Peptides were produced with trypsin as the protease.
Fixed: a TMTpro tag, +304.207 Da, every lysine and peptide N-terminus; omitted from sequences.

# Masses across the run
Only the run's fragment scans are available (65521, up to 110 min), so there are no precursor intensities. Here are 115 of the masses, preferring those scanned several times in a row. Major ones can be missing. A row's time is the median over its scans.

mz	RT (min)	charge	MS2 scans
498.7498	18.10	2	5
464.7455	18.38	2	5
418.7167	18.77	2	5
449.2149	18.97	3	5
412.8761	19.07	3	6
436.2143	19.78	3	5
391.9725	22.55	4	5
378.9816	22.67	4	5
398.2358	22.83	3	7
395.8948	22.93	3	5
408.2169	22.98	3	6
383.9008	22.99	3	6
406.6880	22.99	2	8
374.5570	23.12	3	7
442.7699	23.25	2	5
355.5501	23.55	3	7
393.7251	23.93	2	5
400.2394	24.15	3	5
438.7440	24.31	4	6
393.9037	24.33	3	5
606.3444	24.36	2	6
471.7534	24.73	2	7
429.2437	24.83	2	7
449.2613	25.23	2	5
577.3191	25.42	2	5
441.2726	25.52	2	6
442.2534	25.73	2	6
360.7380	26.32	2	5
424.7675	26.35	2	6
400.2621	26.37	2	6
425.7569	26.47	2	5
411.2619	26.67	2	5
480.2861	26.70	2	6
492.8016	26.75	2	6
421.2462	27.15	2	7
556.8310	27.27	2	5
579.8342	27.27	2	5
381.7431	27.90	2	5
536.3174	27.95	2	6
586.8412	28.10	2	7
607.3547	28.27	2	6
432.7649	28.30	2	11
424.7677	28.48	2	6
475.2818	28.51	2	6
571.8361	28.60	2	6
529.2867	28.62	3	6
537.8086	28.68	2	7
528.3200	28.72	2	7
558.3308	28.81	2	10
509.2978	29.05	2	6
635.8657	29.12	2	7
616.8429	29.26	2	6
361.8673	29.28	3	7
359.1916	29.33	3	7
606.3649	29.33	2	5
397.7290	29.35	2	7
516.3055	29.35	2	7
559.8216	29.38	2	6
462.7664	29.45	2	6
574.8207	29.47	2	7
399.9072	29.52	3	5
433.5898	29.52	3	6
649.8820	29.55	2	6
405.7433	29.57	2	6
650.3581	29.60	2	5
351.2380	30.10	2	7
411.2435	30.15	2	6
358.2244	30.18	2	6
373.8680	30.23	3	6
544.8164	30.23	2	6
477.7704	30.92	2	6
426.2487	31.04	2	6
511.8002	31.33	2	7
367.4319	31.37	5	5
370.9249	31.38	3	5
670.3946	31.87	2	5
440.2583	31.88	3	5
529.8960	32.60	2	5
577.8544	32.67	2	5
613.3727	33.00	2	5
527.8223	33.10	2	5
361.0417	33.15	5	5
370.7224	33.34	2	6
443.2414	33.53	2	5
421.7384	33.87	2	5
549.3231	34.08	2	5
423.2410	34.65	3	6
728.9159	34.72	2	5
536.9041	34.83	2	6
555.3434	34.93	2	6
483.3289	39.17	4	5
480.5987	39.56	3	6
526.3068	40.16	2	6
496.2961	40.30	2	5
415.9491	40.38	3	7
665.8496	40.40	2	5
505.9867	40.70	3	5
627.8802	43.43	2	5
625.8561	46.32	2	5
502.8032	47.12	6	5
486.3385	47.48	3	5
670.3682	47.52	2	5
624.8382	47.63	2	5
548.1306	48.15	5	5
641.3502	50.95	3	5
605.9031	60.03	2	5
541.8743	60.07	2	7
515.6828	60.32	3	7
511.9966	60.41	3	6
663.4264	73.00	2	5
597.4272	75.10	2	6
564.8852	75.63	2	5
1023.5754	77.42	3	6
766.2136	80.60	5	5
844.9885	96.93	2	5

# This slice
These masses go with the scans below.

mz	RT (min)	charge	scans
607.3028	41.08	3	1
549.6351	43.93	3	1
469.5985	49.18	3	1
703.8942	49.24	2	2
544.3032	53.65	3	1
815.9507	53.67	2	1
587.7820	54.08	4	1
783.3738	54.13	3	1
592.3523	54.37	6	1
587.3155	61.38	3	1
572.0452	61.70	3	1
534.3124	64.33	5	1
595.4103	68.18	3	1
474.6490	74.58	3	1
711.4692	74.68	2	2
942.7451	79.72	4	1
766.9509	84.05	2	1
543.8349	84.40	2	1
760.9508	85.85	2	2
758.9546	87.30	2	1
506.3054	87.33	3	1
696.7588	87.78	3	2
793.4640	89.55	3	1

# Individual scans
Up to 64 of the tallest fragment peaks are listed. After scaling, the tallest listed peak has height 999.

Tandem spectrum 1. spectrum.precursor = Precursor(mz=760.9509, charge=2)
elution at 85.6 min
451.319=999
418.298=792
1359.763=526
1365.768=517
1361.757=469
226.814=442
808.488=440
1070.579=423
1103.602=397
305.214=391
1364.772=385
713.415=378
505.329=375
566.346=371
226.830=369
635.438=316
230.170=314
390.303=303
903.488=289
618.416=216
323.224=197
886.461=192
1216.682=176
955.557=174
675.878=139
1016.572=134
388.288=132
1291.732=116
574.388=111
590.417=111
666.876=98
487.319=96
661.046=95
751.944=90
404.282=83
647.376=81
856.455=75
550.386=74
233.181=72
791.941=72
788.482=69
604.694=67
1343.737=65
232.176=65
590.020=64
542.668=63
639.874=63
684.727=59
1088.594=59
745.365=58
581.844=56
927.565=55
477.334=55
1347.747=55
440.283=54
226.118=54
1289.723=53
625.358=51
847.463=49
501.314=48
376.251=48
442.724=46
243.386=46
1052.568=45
Match: LSLW(kyn)FDK
ID confidence: fairly confident
Fragment annotation:
451.319	y1
418.298	b1
808.488	b4
1070.579	b6
1103.602	y6
305.214	cleaved tag
713.415	y3
505.329	b2
566.346	y2
390.303	a1
903.488	y4
618.416	b3
886.461	y4-NH3
955.557	b5
1016.572	y5
590.417	a3
487.319	b2-H2O
751.944	p-H2O++
927.565	a5
477.334	a2
1052.568	b6-H2O

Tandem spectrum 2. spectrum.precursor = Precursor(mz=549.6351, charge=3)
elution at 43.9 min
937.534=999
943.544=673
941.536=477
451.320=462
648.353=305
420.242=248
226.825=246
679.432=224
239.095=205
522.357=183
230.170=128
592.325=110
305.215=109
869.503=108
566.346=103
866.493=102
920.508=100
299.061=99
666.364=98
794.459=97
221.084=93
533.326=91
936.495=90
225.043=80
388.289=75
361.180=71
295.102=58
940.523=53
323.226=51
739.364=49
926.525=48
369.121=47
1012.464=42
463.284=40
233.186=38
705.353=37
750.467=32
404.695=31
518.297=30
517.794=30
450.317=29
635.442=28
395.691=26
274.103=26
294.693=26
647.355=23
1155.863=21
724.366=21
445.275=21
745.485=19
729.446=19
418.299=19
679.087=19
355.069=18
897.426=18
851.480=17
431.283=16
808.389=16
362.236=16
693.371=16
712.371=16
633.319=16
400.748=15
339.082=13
Match: GTEM(ox)SADIAK
ID confidence: confident
Fragment annotation:
451.320	y1
522.357	y2
592.325	b3
305.215	cleaved tag
739.364	b4
1012.464	b7
463.284	b2
750.467	y4
635.442	y3
445.275	b2-H2O
897.426	b6
808.389	b5-H2O
362.236	b1

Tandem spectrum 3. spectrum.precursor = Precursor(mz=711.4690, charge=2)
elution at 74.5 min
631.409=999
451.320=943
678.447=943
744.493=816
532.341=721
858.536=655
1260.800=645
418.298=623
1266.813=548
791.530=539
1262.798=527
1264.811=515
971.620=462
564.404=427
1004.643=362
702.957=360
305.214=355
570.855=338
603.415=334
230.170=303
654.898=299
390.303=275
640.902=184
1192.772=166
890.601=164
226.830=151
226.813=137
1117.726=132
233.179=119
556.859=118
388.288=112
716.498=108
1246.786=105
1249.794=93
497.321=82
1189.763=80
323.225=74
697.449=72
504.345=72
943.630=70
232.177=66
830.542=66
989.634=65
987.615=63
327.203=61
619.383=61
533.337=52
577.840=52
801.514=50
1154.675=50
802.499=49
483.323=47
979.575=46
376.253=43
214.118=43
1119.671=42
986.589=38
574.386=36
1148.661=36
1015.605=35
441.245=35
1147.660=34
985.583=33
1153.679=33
Match: LNVINIK
ID confidence: confident
Fragment annotation:
631.409	b3
451.320	y1
678.447	y3
744.493	b4
532.341	b2
858.536	b5
418.298	b1
791.530	y4
971.620	b6
564.404	y2
1004.643	y6
702.957	p-NH3++
305.214	cleaved tag
603.415	a3
390.303	a1
890.601	y5
716.498	a4
504.345	a2
943.630	a6
830.542	a5
987.615	y6-NH3
327.203	internal-NVI
214.118	internal-NV
441.245	internal-NVIN

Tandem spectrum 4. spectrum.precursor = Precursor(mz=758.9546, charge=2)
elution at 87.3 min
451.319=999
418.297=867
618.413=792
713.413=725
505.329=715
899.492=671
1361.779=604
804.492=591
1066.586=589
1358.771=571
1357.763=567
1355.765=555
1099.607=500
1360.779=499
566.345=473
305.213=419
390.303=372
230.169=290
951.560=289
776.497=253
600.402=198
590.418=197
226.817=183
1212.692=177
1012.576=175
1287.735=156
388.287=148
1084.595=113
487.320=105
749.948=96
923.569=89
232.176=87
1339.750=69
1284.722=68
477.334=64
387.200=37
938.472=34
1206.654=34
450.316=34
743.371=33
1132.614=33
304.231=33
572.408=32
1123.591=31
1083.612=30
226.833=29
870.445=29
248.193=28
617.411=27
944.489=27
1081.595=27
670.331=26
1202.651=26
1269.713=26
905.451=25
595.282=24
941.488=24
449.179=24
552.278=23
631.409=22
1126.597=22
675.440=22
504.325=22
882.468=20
Against scan 1, the neutral mass is about 3.99 Da lighter. The peaks in common include scan 1's b1, b2, b3, y1, y2 and y3. Moved by the same mass: scan 1's b4 to 804.492, b5 to 951.560, b6 to 1066.586, y4 to 899.492, y5 to 1012.576.
Match: LSLWFDK
ID confidence: confident
Fragment annotation:
451.319	y1
418.297	b1
618.413	b3
713.413	y3
505.329	b2
899.492	y4
804.492	b4
1066.586	b6
1099.607	y6
566.345	y2
305.213	cleaved tag
390.303	a1
951.560	b5
776.497	a4
600.402	b3-H2O
590.418	a3
1012.576	y5
487.320	b2-H2O
749.948	p-H2O++
923.569	a5
477.334	a2
387.200	internal-SLW
1081.595	y6-H2O
449.179	internal-WFD
882.468	y4-NH3

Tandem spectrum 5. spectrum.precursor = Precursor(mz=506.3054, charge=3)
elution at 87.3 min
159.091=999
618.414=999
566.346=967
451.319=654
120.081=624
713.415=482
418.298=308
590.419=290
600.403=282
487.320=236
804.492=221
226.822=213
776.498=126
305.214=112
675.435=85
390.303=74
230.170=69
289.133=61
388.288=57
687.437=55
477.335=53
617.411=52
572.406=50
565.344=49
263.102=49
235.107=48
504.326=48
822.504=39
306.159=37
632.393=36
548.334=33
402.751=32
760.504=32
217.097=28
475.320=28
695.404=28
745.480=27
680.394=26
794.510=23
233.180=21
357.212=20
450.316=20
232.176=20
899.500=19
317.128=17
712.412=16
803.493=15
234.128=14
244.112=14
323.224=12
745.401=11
Same neutral mass as scan 4, in a different charge state and at about the same time. Recurring here: scan 4's b1, b3, b4, y1, y2, y3 and y4.
Match: LSLWFDK
ID confidence: confident
Fragment annotation:
159.091	imm W
618.414	b3
566.346	y2
451.319	y1
120.081	imm F
713.415	y3
418.298	b1
590.419	a3
600.403	b3-H2O
487.320	b2-H2O
804.492	b4
776.498	a4
305.214	cleaved tag
390.303	a1
477.335	a2
263.102	internal-FD
235.107	internal-FD-CO
548.334	y2-H2O
695.404	y3-H2O
357.212	y3++
899.500	y4

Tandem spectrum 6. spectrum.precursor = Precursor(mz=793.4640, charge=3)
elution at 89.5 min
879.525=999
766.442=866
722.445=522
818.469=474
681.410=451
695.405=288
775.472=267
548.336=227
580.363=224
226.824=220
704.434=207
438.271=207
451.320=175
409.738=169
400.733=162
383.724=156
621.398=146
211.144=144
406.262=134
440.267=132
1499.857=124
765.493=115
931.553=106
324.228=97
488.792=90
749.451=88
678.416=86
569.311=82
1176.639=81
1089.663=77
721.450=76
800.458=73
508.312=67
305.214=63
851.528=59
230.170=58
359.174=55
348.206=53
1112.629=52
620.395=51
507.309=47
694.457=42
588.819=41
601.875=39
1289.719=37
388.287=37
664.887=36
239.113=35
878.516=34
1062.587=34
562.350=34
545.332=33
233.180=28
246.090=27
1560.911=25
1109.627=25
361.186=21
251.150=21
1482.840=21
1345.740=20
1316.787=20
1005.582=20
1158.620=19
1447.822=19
Match: TAAFAIPIINMIHTEK
ID confidence: confident
Fragment annotation:
879.525	b6
766.442	b5
818.469	y4
681.410	y3
695.405	b4
548.336	b3
580.363	y2
438.271	internal-PIIN
451.320	y1
409.738	y4++
400.733	y4-H2O++
211.144	internal-IP
406.262	b1
1499.857	y10
931.553	y5
324.228	internal-IPI
569.311	internal-PIINM
1176.639	y7
1089.663	b8
800.458	y4-H2O
305.214	cleaved tag
851.528	a6
359.174	internal-INM
588.819	y7++
1289.719	y8
239.113	internal-HT
1062.587	y6
562.350	y2-H2O
246.090	internal-NM
1560.911	b12
361.186	internal-AAFA
251.150	internal-IH
1482.840	y10-NH3
1316.787	b10
1158.620	y7-H2O
1447.822	b11

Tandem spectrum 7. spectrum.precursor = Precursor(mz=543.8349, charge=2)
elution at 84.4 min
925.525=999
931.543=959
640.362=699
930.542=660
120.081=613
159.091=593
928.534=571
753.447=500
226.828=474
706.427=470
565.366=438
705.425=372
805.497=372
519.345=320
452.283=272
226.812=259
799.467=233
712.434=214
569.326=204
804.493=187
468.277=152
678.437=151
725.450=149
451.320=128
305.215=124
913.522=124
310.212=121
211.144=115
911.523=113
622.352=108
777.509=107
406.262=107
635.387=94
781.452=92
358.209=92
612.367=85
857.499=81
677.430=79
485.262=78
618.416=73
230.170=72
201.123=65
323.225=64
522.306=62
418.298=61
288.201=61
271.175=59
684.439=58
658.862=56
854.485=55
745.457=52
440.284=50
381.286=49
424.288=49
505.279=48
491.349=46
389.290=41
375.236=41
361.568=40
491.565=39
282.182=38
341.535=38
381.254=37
Match: not identified

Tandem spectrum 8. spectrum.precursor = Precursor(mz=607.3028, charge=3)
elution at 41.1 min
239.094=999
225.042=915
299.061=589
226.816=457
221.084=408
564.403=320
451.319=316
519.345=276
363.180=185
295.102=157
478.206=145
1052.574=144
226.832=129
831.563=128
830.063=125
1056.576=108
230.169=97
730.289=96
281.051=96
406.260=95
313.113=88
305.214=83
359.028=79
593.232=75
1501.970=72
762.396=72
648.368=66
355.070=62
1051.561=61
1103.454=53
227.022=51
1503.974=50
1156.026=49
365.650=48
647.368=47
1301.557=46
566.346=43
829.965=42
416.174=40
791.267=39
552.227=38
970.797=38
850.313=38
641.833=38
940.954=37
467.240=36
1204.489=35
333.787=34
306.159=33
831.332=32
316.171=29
Match: TLPTGGGTTHDN(deam)MGR
ID confidence: confident
Fragment annotation:
519.345	b2
363.180	y3
478.206	y4
730.289	y6
406.260	b1
305.214	cleaved tag
593.232	y5
1103.454	y11
365.650	y6++
1301.557	y13
416.174	y7++
552.227	y11++
1204.489	y12
831.332	y7

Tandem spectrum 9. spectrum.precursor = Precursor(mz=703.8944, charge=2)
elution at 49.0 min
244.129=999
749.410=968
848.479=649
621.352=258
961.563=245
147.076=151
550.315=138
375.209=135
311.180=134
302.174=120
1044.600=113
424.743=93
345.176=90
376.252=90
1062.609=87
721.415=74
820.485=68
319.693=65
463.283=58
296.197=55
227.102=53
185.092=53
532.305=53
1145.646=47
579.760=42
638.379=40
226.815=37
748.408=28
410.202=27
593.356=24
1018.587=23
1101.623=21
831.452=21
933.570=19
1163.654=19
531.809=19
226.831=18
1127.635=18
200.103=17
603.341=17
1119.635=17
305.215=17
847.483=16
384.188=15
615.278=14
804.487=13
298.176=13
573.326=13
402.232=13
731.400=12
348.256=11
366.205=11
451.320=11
Match: ASSAQVITTPQ
ID confidence: confident
Fragment annotation:
244.129	y2
749.410	b5
848.479	b6
621.352	b4
961.563	b7
147.076	y1
550.315	b3
1044.600	b8-H2O
345.176	y3
376.252	b1
1062.609	b8
721.415	a5
820.485	a6
463.283	b2
227.102	y2-NH3
532.305	b3-H2O
1145.646	b9-H2O
593.356	a4
831.452	b6-NH3
933.570	a7
1163.654	b9
200.103	internal-AQ
603.341	b4-H2O
305.215	cleaved tag
731.400	b5-H2O
348.256	a1

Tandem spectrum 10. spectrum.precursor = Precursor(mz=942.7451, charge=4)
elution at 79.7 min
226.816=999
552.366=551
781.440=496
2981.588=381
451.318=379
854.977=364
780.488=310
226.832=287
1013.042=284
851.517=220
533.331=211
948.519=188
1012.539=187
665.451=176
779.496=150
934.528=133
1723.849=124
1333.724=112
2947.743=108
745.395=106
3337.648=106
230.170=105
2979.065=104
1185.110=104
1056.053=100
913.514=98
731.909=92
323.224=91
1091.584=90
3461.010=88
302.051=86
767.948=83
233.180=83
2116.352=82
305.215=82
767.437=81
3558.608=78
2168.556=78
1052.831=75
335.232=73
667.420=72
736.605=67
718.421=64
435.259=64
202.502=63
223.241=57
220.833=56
Match: AAGEKPENGVFWESAGEGEYTVADITK
ID confidence: fairly confident
Fragment annotation:
552.366	y2
781.440	b10++
451.318	y1
854.977	b11++
1013.042	b13++ iso1
851.517	y5
533.331	b5++
1012.539	b13++
665.451	y3
1056.053	b14++
731.909	b9++
305.215	cleaved tag

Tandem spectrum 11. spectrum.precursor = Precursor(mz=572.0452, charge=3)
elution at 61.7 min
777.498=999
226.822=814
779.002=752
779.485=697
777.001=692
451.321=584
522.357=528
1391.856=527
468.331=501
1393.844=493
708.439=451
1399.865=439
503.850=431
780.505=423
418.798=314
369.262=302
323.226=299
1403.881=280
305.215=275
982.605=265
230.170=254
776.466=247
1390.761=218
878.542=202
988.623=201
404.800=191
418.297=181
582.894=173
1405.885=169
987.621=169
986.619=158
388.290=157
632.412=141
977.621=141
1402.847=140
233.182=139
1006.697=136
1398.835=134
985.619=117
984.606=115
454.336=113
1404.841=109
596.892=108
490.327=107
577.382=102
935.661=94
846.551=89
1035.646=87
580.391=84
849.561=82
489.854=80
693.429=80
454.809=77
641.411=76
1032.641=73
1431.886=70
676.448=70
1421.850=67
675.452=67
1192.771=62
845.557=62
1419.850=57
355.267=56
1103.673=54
Match: KVVAWAK
ID confidence: confident
Fragment annotation:
779.485	y4
451.321	y1
522.357	y2
468.331	b3++
708.439	y3
503.850	b4++
418.798	b2++
369.262	b1++
305.215	cleaved tag
878.542	y5
632.412	b6++
977.621	y6
1006.697	b4
596.892	b5++
935.661	b3
1192.771	b5

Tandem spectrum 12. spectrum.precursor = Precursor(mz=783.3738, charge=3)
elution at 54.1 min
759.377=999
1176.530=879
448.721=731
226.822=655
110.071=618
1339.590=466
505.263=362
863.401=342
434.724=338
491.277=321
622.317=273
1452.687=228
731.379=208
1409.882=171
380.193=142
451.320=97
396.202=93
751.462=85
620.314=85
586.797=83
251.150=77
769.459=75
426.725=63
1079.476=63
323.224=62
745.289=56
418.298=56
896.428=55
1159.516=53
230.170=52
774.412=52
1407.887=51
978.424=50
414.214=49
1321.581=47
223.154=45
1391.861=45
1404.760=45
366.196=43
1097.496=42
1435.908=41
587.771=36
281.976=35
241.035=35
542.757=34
Match: ADMHHLYPTDNEMNSIR
ID confidence: confident
Fragment annotation:
759.377	b4
1176.530	y10
448.721	b5++
110.071	imm H
1339.590	y11
505.263	b6++
863.401	y7
491.277	b2
622.317	b3
1452.687	y12
731.379	a4
380.193	b4++
620.314	y5
586.797	b7++
251.150	internal-HL
1079.476	y9
896.428	b5
978.424	y8
414.214	internal-HLY
1321.581	y11-H2O
223.154	internal-HL-CO

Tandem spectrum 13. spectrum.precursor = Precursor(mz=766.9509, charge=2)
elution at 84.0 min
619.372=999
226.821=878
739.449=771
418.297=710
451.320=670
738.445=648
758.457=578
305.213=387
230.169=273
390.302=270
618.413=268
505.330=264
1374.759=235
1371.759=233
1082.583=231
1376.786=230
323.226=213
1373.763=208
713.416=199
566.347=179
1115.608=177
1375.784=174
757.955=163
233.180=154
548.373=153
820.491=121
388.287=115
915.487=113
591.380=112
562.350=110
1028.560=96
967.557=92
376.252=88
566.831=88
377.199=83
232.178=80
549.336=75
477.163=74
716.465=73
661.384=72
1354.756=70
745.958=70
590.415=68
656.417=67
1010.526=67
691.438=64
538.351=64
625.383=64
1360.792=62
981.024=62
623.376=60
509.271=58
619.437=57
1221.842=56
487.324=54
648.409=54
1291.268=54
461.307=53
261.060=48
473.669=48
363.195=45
Compared with scan 4, the neutral mass is about 15.99 Da heavier. The peaks in common include that scan's b1, b2, b3, y1, y2 and y3. Moved by the same mass: that scan's b4 to 820.491, b5 to 967.557, b6 to 1082.583, y4 to 915.487, y6 to 1115.608.
Match: LSLW(ox)FDK
ID confidence: fairly confident
Fragment annotation:
418.297	b1
451.320	y1
305.213	cleaved tag
390.302	a1
618.413	b3
505.330	b2
1082.583	b6
713.416	y3
566.347	y2
1115.608	y6
820.491	b4
915.487	y4
967.557	b5
590.415	a3
487.324	b2-H2O

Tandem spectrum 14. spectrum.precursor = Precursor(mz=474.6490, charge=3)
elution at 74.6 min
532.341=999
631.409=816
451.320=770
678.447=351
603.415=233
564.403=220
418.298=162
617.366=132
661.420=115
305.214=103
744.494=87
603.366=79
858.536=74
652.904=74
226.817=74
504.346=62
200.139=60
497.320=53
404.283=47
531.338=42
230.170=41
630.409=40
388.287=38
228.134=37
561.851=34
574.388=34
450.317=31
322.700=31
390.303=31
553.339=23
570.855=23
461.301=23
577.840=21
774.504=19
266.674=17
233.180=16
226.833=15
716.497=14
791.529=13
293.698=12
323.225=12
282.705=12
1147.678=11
Same neutral mass as scan 3, in a different charge state and at about the same time. Shared peaks include that scan's b2, b3, b4, b5, y1, y2, y3 and y4.
Match: LNVINIK
ID confidence: confident
Fragment annotation:
532.341	b2
631.409	b3
451.320	y1
678.447	y3
603.415	a3
564.403	y2
418.298	b1
661.420	y3-NH3
305.214	cleaved tag
744.494	b4
858.536	b5
504.346	a2
200.139	internal-IN-CO
228.134	internal-IN
390.303	a1
774.504	y4-NH3
716.497	a4
791.529	y4
282.705	y2++

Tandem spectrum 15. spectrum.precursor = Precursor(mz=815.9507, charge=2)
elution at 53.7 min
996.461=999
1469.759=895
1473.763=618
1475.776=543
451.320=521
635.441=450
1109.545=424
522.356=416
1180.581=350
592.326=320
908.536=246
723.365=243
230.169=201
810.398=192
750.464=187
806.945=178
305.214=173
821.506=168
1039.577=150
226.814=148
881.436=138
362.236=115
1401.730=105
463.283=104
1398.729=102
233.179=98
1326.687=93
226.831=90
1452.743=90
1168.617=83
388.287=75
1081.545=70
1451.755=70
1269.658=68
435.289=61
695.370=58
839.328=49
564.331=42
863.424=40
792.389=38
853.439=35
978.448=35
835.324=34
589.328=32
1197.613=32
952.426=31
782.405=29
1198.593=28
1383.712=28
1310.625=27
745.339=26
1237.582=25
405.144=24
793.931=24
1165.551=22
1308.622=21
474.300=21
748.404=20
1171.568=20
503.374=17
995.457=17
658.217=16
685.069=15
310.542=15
Compared with scan 2, this peptide measures about 16.00 Da lighter. Recurring here: scan 2's b1, b2, b3, y1, y2, y3 and y4. Moved by the same mass: that scan's b4 to 723.365, b6 to 881.436, b7 to 996.461.
Match: GTEMSADIAK
ID confidence: confident
Fragment annotation:
996.461	b7
451.320	y1
635.441	y3
1109.545	b8
522.356	y2
1180.581	b9
592.326	b3
908.536	y6
723.365	b4
810.398	b5
750.464	y4
806.945	p-H2O++
305.214	cleaved tag
821.506	y5
1039.577	y7
881.436	b6
362.236	b1
463.283	b2
1168.617	y8
1081.545	a8
1269.658	y9
435.289	a2
695.370	a4
564.331	a3
863.424	b6-H2O
792.389	b5-H2O
853.439	a6
978.448	b7-H2O
782.405	a5
405.144	internal-MSAD

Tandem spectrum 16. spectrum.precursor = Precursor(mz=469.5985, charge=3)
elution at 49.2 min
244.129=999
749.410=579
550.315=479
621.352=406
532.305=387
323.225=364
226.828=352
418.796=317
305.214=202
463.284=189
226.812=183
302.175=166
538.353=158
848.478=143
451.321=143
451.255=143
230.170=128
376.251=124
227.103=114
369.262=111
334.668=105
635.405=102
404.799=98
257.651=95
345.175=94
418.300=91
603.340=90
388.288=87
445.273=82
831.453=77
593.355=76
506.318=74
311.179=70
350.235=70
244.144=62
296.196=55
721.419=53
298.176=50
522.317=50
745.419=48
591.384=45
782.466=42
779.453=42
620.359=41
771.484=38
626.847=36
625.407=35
Same neutral mass as scan 9, in a different charge state and at about the same time. Shared peaks include that scan's b1, b2, b3, b4, b5, b6, y2 and y3.
Match: ASSAQVITTPQ
ID confidence: confident
Fragment annotation:
244.129	y2
749.410	b5
550.315	b3
621.352	b4
532.305	b3-H2O
305.214	cleaved tag
463.284	b2
848.478	b6
376.251	b1
227.103	y2-NH3
345.175	y3
603.340	b4-H2O
445.273	b2-H2O
831.453	b6-NH3
593.355	a4
721.419	a5
522.317	a3

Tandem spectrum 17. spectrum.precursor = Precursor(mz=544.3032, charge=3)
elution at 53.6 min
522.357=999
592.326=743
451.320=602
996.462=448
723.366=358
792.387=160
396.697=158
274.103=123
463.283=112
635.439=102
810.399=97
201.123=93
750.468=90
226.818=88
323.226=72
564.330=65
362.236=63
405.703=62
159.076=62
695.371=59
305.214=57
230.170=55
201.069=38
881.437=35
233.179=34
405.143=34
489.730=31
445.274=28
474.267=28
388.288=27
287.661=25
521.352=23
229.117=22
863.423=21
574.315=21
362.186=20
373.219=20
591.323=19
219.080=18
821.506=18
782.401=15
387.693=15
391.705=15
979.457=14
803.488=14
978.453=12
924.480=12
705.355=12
The same neutral mass as scan 15, at another charge and at about the same time. Recurring here: scan 15's b5, b6, b7, y1, y2, y3, y4 and y5.
Match: GTEMSADIAK
ID confidence: confident
Fragment annotation:
522.357	y2
592.326	b3
451.320	y1
996.462	b7
723.366	b4
792.387	b5-H2O
274.103	internal-SAD
463.283	b2
635.439	y3
810.399	b5
201.123	internal-DI-CO
750.468	y4
564.330	a3
362.236	b1
159.076	internal-SA
695.371	a4
305.214	cleaved tag
201.069	internal-MS-H2O
881.437	b6
405.143	internal-MSAD
445.274	b2-H2O
229.117	internal-DI
863.423	b6-H2O
574.315	b3-H2O
219.080	internal-MS
821.506	y5
782.401	a5
979.457	b7-H2O iso1
803.488	y5-H2O
978.453	b7-H2O
705.355	b4-H2O

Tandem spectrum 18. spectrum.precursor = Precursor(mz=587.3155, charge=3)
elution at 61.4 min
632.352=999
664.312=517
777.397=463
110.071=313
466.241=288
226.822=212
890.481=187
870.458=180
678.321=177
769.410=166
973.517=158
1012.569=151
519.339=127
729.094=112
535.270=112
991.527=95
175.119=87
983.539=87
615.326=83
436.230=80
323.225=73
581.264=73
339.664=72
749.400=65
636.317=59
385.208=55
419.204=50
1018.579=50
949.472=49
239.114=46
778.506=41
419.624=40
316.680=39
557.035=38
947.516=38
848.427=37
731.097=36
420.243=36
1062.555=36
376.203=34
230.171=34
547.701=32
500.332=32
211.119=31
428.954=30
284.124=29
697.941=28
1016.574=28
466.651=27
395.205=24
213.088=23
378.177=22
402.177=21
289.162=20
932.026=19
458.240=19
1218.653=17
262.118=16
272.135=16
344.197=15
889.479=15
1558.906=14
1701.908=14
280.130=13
Match: DDEILTHPVFNR
ID confidence: confident
Fragment annotation:
632.352	y5
664.312	b3
777.397	b4
110.071	imm H
890.481	b5
870.458	y7
769.410	y6
973.517	b6-H2O
535.270	b2
991.527	b6
175.119	y1
983.539	y8
615.326	y5-NH3
436.230	y3
749.400	a4
636.317	a3
385.208	y6++
419.204	y3-NH3
239.114	internal-TH
316.680	y5++
420.243	b1
211.119	internal-TH-CO
289.162	y2
458.240	internal-PVFN
262.118	internal-FN
272.135	y2-NH3
344.197	internal-PVF

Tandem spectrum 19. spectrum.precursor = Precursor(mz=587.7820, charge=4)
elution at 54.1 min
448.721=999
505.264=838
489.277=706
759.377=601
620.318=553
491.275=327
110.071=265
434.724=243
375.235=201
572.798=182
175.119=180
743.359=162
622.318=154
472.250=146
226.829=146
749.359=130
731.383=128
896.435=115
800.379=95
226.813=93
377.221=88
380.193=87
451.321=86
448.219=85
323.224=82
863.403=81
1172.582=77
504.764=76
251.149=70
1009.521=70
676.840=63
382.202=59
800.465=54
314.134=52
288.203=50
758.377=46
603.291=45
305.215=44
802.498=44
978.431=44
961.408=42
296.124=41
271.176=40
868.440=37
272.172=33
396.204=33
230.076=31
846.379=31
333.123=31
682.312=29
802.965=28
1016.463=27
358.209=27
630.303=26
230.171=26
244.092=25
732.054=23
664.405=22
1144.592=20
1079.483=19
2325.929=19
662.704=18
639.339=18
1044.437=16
The same neutral mass as scan 12, in a different charge state and at about the same time. The peaks in common include that scan's b4++, b5, b5++, b6++, y5, y7, y8 and y9.
Match: ADMHHLYPTDNEMNSIR
ID confidence: confident
Fragment annotation:
448.721	b5++
505.264	b6++
489.277	y4
759.377	b4
620.318	y5
491.275	b2
110.071	imm H
375.235	y3
175.119	y1
743.359	b10++
622.318	b3
472.250	y4-NH3
749.359	y6
731.383	a4
896.435	b5
800.379	b11++
380.193	b4++
863.403	y7
1172.582	b7
251.149	internal-HL
1009.521	b6
676.840	b9-H2O++
314.134	internal-PTD
288.203	y2
603.291	y5-NH3
305.215	cleaved tag
978.431	y8
961.408	y8-NH3
296.124	internal-PTD-H2O
271.176	y2-NH3
868.440	a5
230.076	internal-DN
846.379	y7-NH3
333.123	internal-MNS
358.209	y3-NH3
244.092	internal-NE
1144.592	a7
1079.483	y9

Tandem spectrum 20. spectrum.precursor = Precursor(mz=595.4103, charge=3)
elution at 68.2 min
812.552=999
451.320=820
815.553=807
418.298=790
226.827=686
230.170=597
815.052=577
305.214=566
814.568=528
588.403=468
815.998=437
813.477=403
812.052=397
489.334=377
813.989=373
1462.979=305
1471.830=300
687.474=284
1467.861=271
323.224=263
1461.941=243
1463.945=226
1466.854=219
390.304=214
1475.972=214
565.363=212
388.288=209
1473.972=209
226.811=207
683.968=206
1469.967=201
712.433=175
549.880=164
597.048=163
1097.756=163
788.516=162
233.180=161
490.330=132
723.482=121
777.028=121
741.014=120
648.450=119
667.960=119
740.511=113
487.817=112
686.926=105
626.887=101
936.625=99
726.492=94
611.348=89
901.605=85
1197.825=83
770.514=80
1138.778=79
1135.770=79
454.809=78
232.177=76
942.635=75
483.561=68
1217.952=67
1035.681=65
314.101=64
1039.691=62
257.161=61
Match: LAVVTIKK
ID confidence: confident
Fragment annotation:
451.320	y1
418.298	b1
305.214	cleaved tag
588.403	b3
489.334	b2
687.474	b4
390.304	a1
683.968	y7++
1097.756	y4
788.516	b5
648.450	y6++
901.605	b6
770.514	b5-H2O

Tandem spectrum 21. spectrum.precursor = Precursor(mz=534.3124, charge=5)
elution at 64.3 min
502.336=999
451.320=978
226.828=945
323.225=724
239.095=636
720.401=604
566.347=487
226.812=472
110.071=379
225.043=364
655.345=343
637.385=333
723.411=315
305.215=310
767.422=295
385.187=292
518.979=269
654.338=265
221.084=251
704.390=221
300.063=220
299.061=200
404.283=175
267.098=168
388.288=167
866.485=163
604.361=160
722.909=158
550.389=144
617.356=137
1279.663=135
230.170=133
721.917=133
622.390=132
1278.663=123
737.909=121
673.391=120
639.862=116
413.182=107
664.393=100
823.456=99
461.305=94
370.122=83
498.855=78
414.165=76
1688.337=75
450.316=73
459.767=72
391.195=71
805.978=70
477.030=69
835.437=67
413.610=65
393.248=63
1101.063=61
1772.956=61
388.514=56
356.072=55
Match: not identified

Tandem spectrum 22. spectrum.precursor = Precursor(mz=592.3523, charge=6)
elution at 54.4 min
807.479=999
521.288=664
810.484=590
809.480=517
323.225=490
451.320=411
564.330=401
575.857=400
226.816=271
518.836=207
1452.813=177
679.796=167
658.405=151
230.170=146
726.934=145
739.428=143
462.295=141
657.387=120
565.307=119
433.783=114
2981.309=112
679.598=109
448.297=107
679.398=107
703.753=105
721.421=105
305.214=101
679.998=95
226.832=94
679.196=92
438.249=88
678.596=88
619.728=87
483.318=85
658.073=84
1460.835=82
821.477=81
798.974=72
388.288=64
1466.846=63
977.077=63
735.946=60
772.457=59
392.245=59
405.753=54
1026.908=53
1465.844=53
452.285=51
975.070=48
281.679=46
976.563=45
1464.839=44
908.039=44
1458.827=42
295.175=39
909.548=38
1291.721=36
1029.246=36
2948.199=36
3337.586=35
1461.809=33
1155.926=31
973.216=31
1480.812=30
Match: unknown

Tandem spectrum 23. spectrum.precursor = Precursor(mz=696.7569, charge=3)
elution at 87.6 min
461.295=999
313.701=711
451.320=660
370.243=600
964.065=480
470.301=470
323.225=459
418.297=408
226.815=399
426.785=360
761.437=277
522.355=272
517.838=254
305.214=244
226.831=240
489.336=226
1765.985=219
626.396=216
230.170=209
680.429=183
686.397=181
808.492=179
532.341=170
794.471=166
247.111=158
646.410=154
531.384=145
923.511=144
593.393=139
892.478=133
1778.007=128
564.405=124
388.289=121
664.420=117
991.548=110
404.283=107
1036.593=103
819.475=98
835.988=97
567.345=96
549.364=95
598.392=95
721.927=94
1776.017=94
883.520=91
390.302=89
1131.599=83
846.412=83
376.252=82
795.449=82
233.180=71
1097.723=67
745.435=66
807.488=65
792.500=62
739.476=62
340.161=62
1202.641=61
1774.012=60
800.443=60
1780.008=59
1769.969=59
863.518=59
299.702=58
Match: ALHLLSLIENSAAK
ID confidence: confident
Fragment annotation:
461.295	b6-H2O++
313.701	b3++
451.320	y1
370.243	b4++
470.301	b6++
426.785	b5++
522.355	y2
517.838	b7-H2O++
305.214	cleaved tag
489.336	b2
626.396	b3
680.429	y4
794.471	y5
923.511	y6
593.393	y3
1036.593	y7
819.475	b13++
598.392	a3
376.252	b1
739.476	b4

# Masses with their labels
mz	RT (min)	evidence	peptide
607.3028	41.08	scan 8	TLPTGGGTTHDN(deam)MGR
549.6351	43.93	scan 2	GTEM(ox)SADIAK
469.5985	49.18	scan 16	ASSAQVITTPQ
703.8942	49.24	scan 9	ASSAQVITTPQ
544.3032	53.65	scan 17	GTEMSADIAK
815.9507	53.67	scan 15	GTEMSADIAK
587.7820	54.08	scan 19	ADMHHLYPTDNEMNSIR
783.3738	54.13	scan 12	ADMHHLYPTDNEMNSIR
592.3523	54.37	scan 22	no label
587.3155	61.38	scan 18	DDEILTHPVFNR
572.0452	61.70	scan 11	KVVAWAK
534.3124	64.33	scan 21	no label
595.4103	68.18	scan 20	LAVVTIKK
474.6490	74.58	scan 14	LNVINIK
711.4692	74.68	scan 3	LNVINIK
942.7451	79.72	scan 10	AAGEKPENGVFWESAGEGEYTVADITK
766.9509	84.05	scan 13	LSLW(ox)FDK
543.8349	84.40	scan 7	no label
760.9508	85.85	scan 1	LSLW(kyn)FDK
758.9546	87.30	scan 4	LSLWFDK
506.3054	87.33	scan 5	LSLWFDK
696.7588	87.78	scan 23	ALHLLSLIENSAAK
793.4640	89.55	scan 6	TAAFAIPIINMIHTEK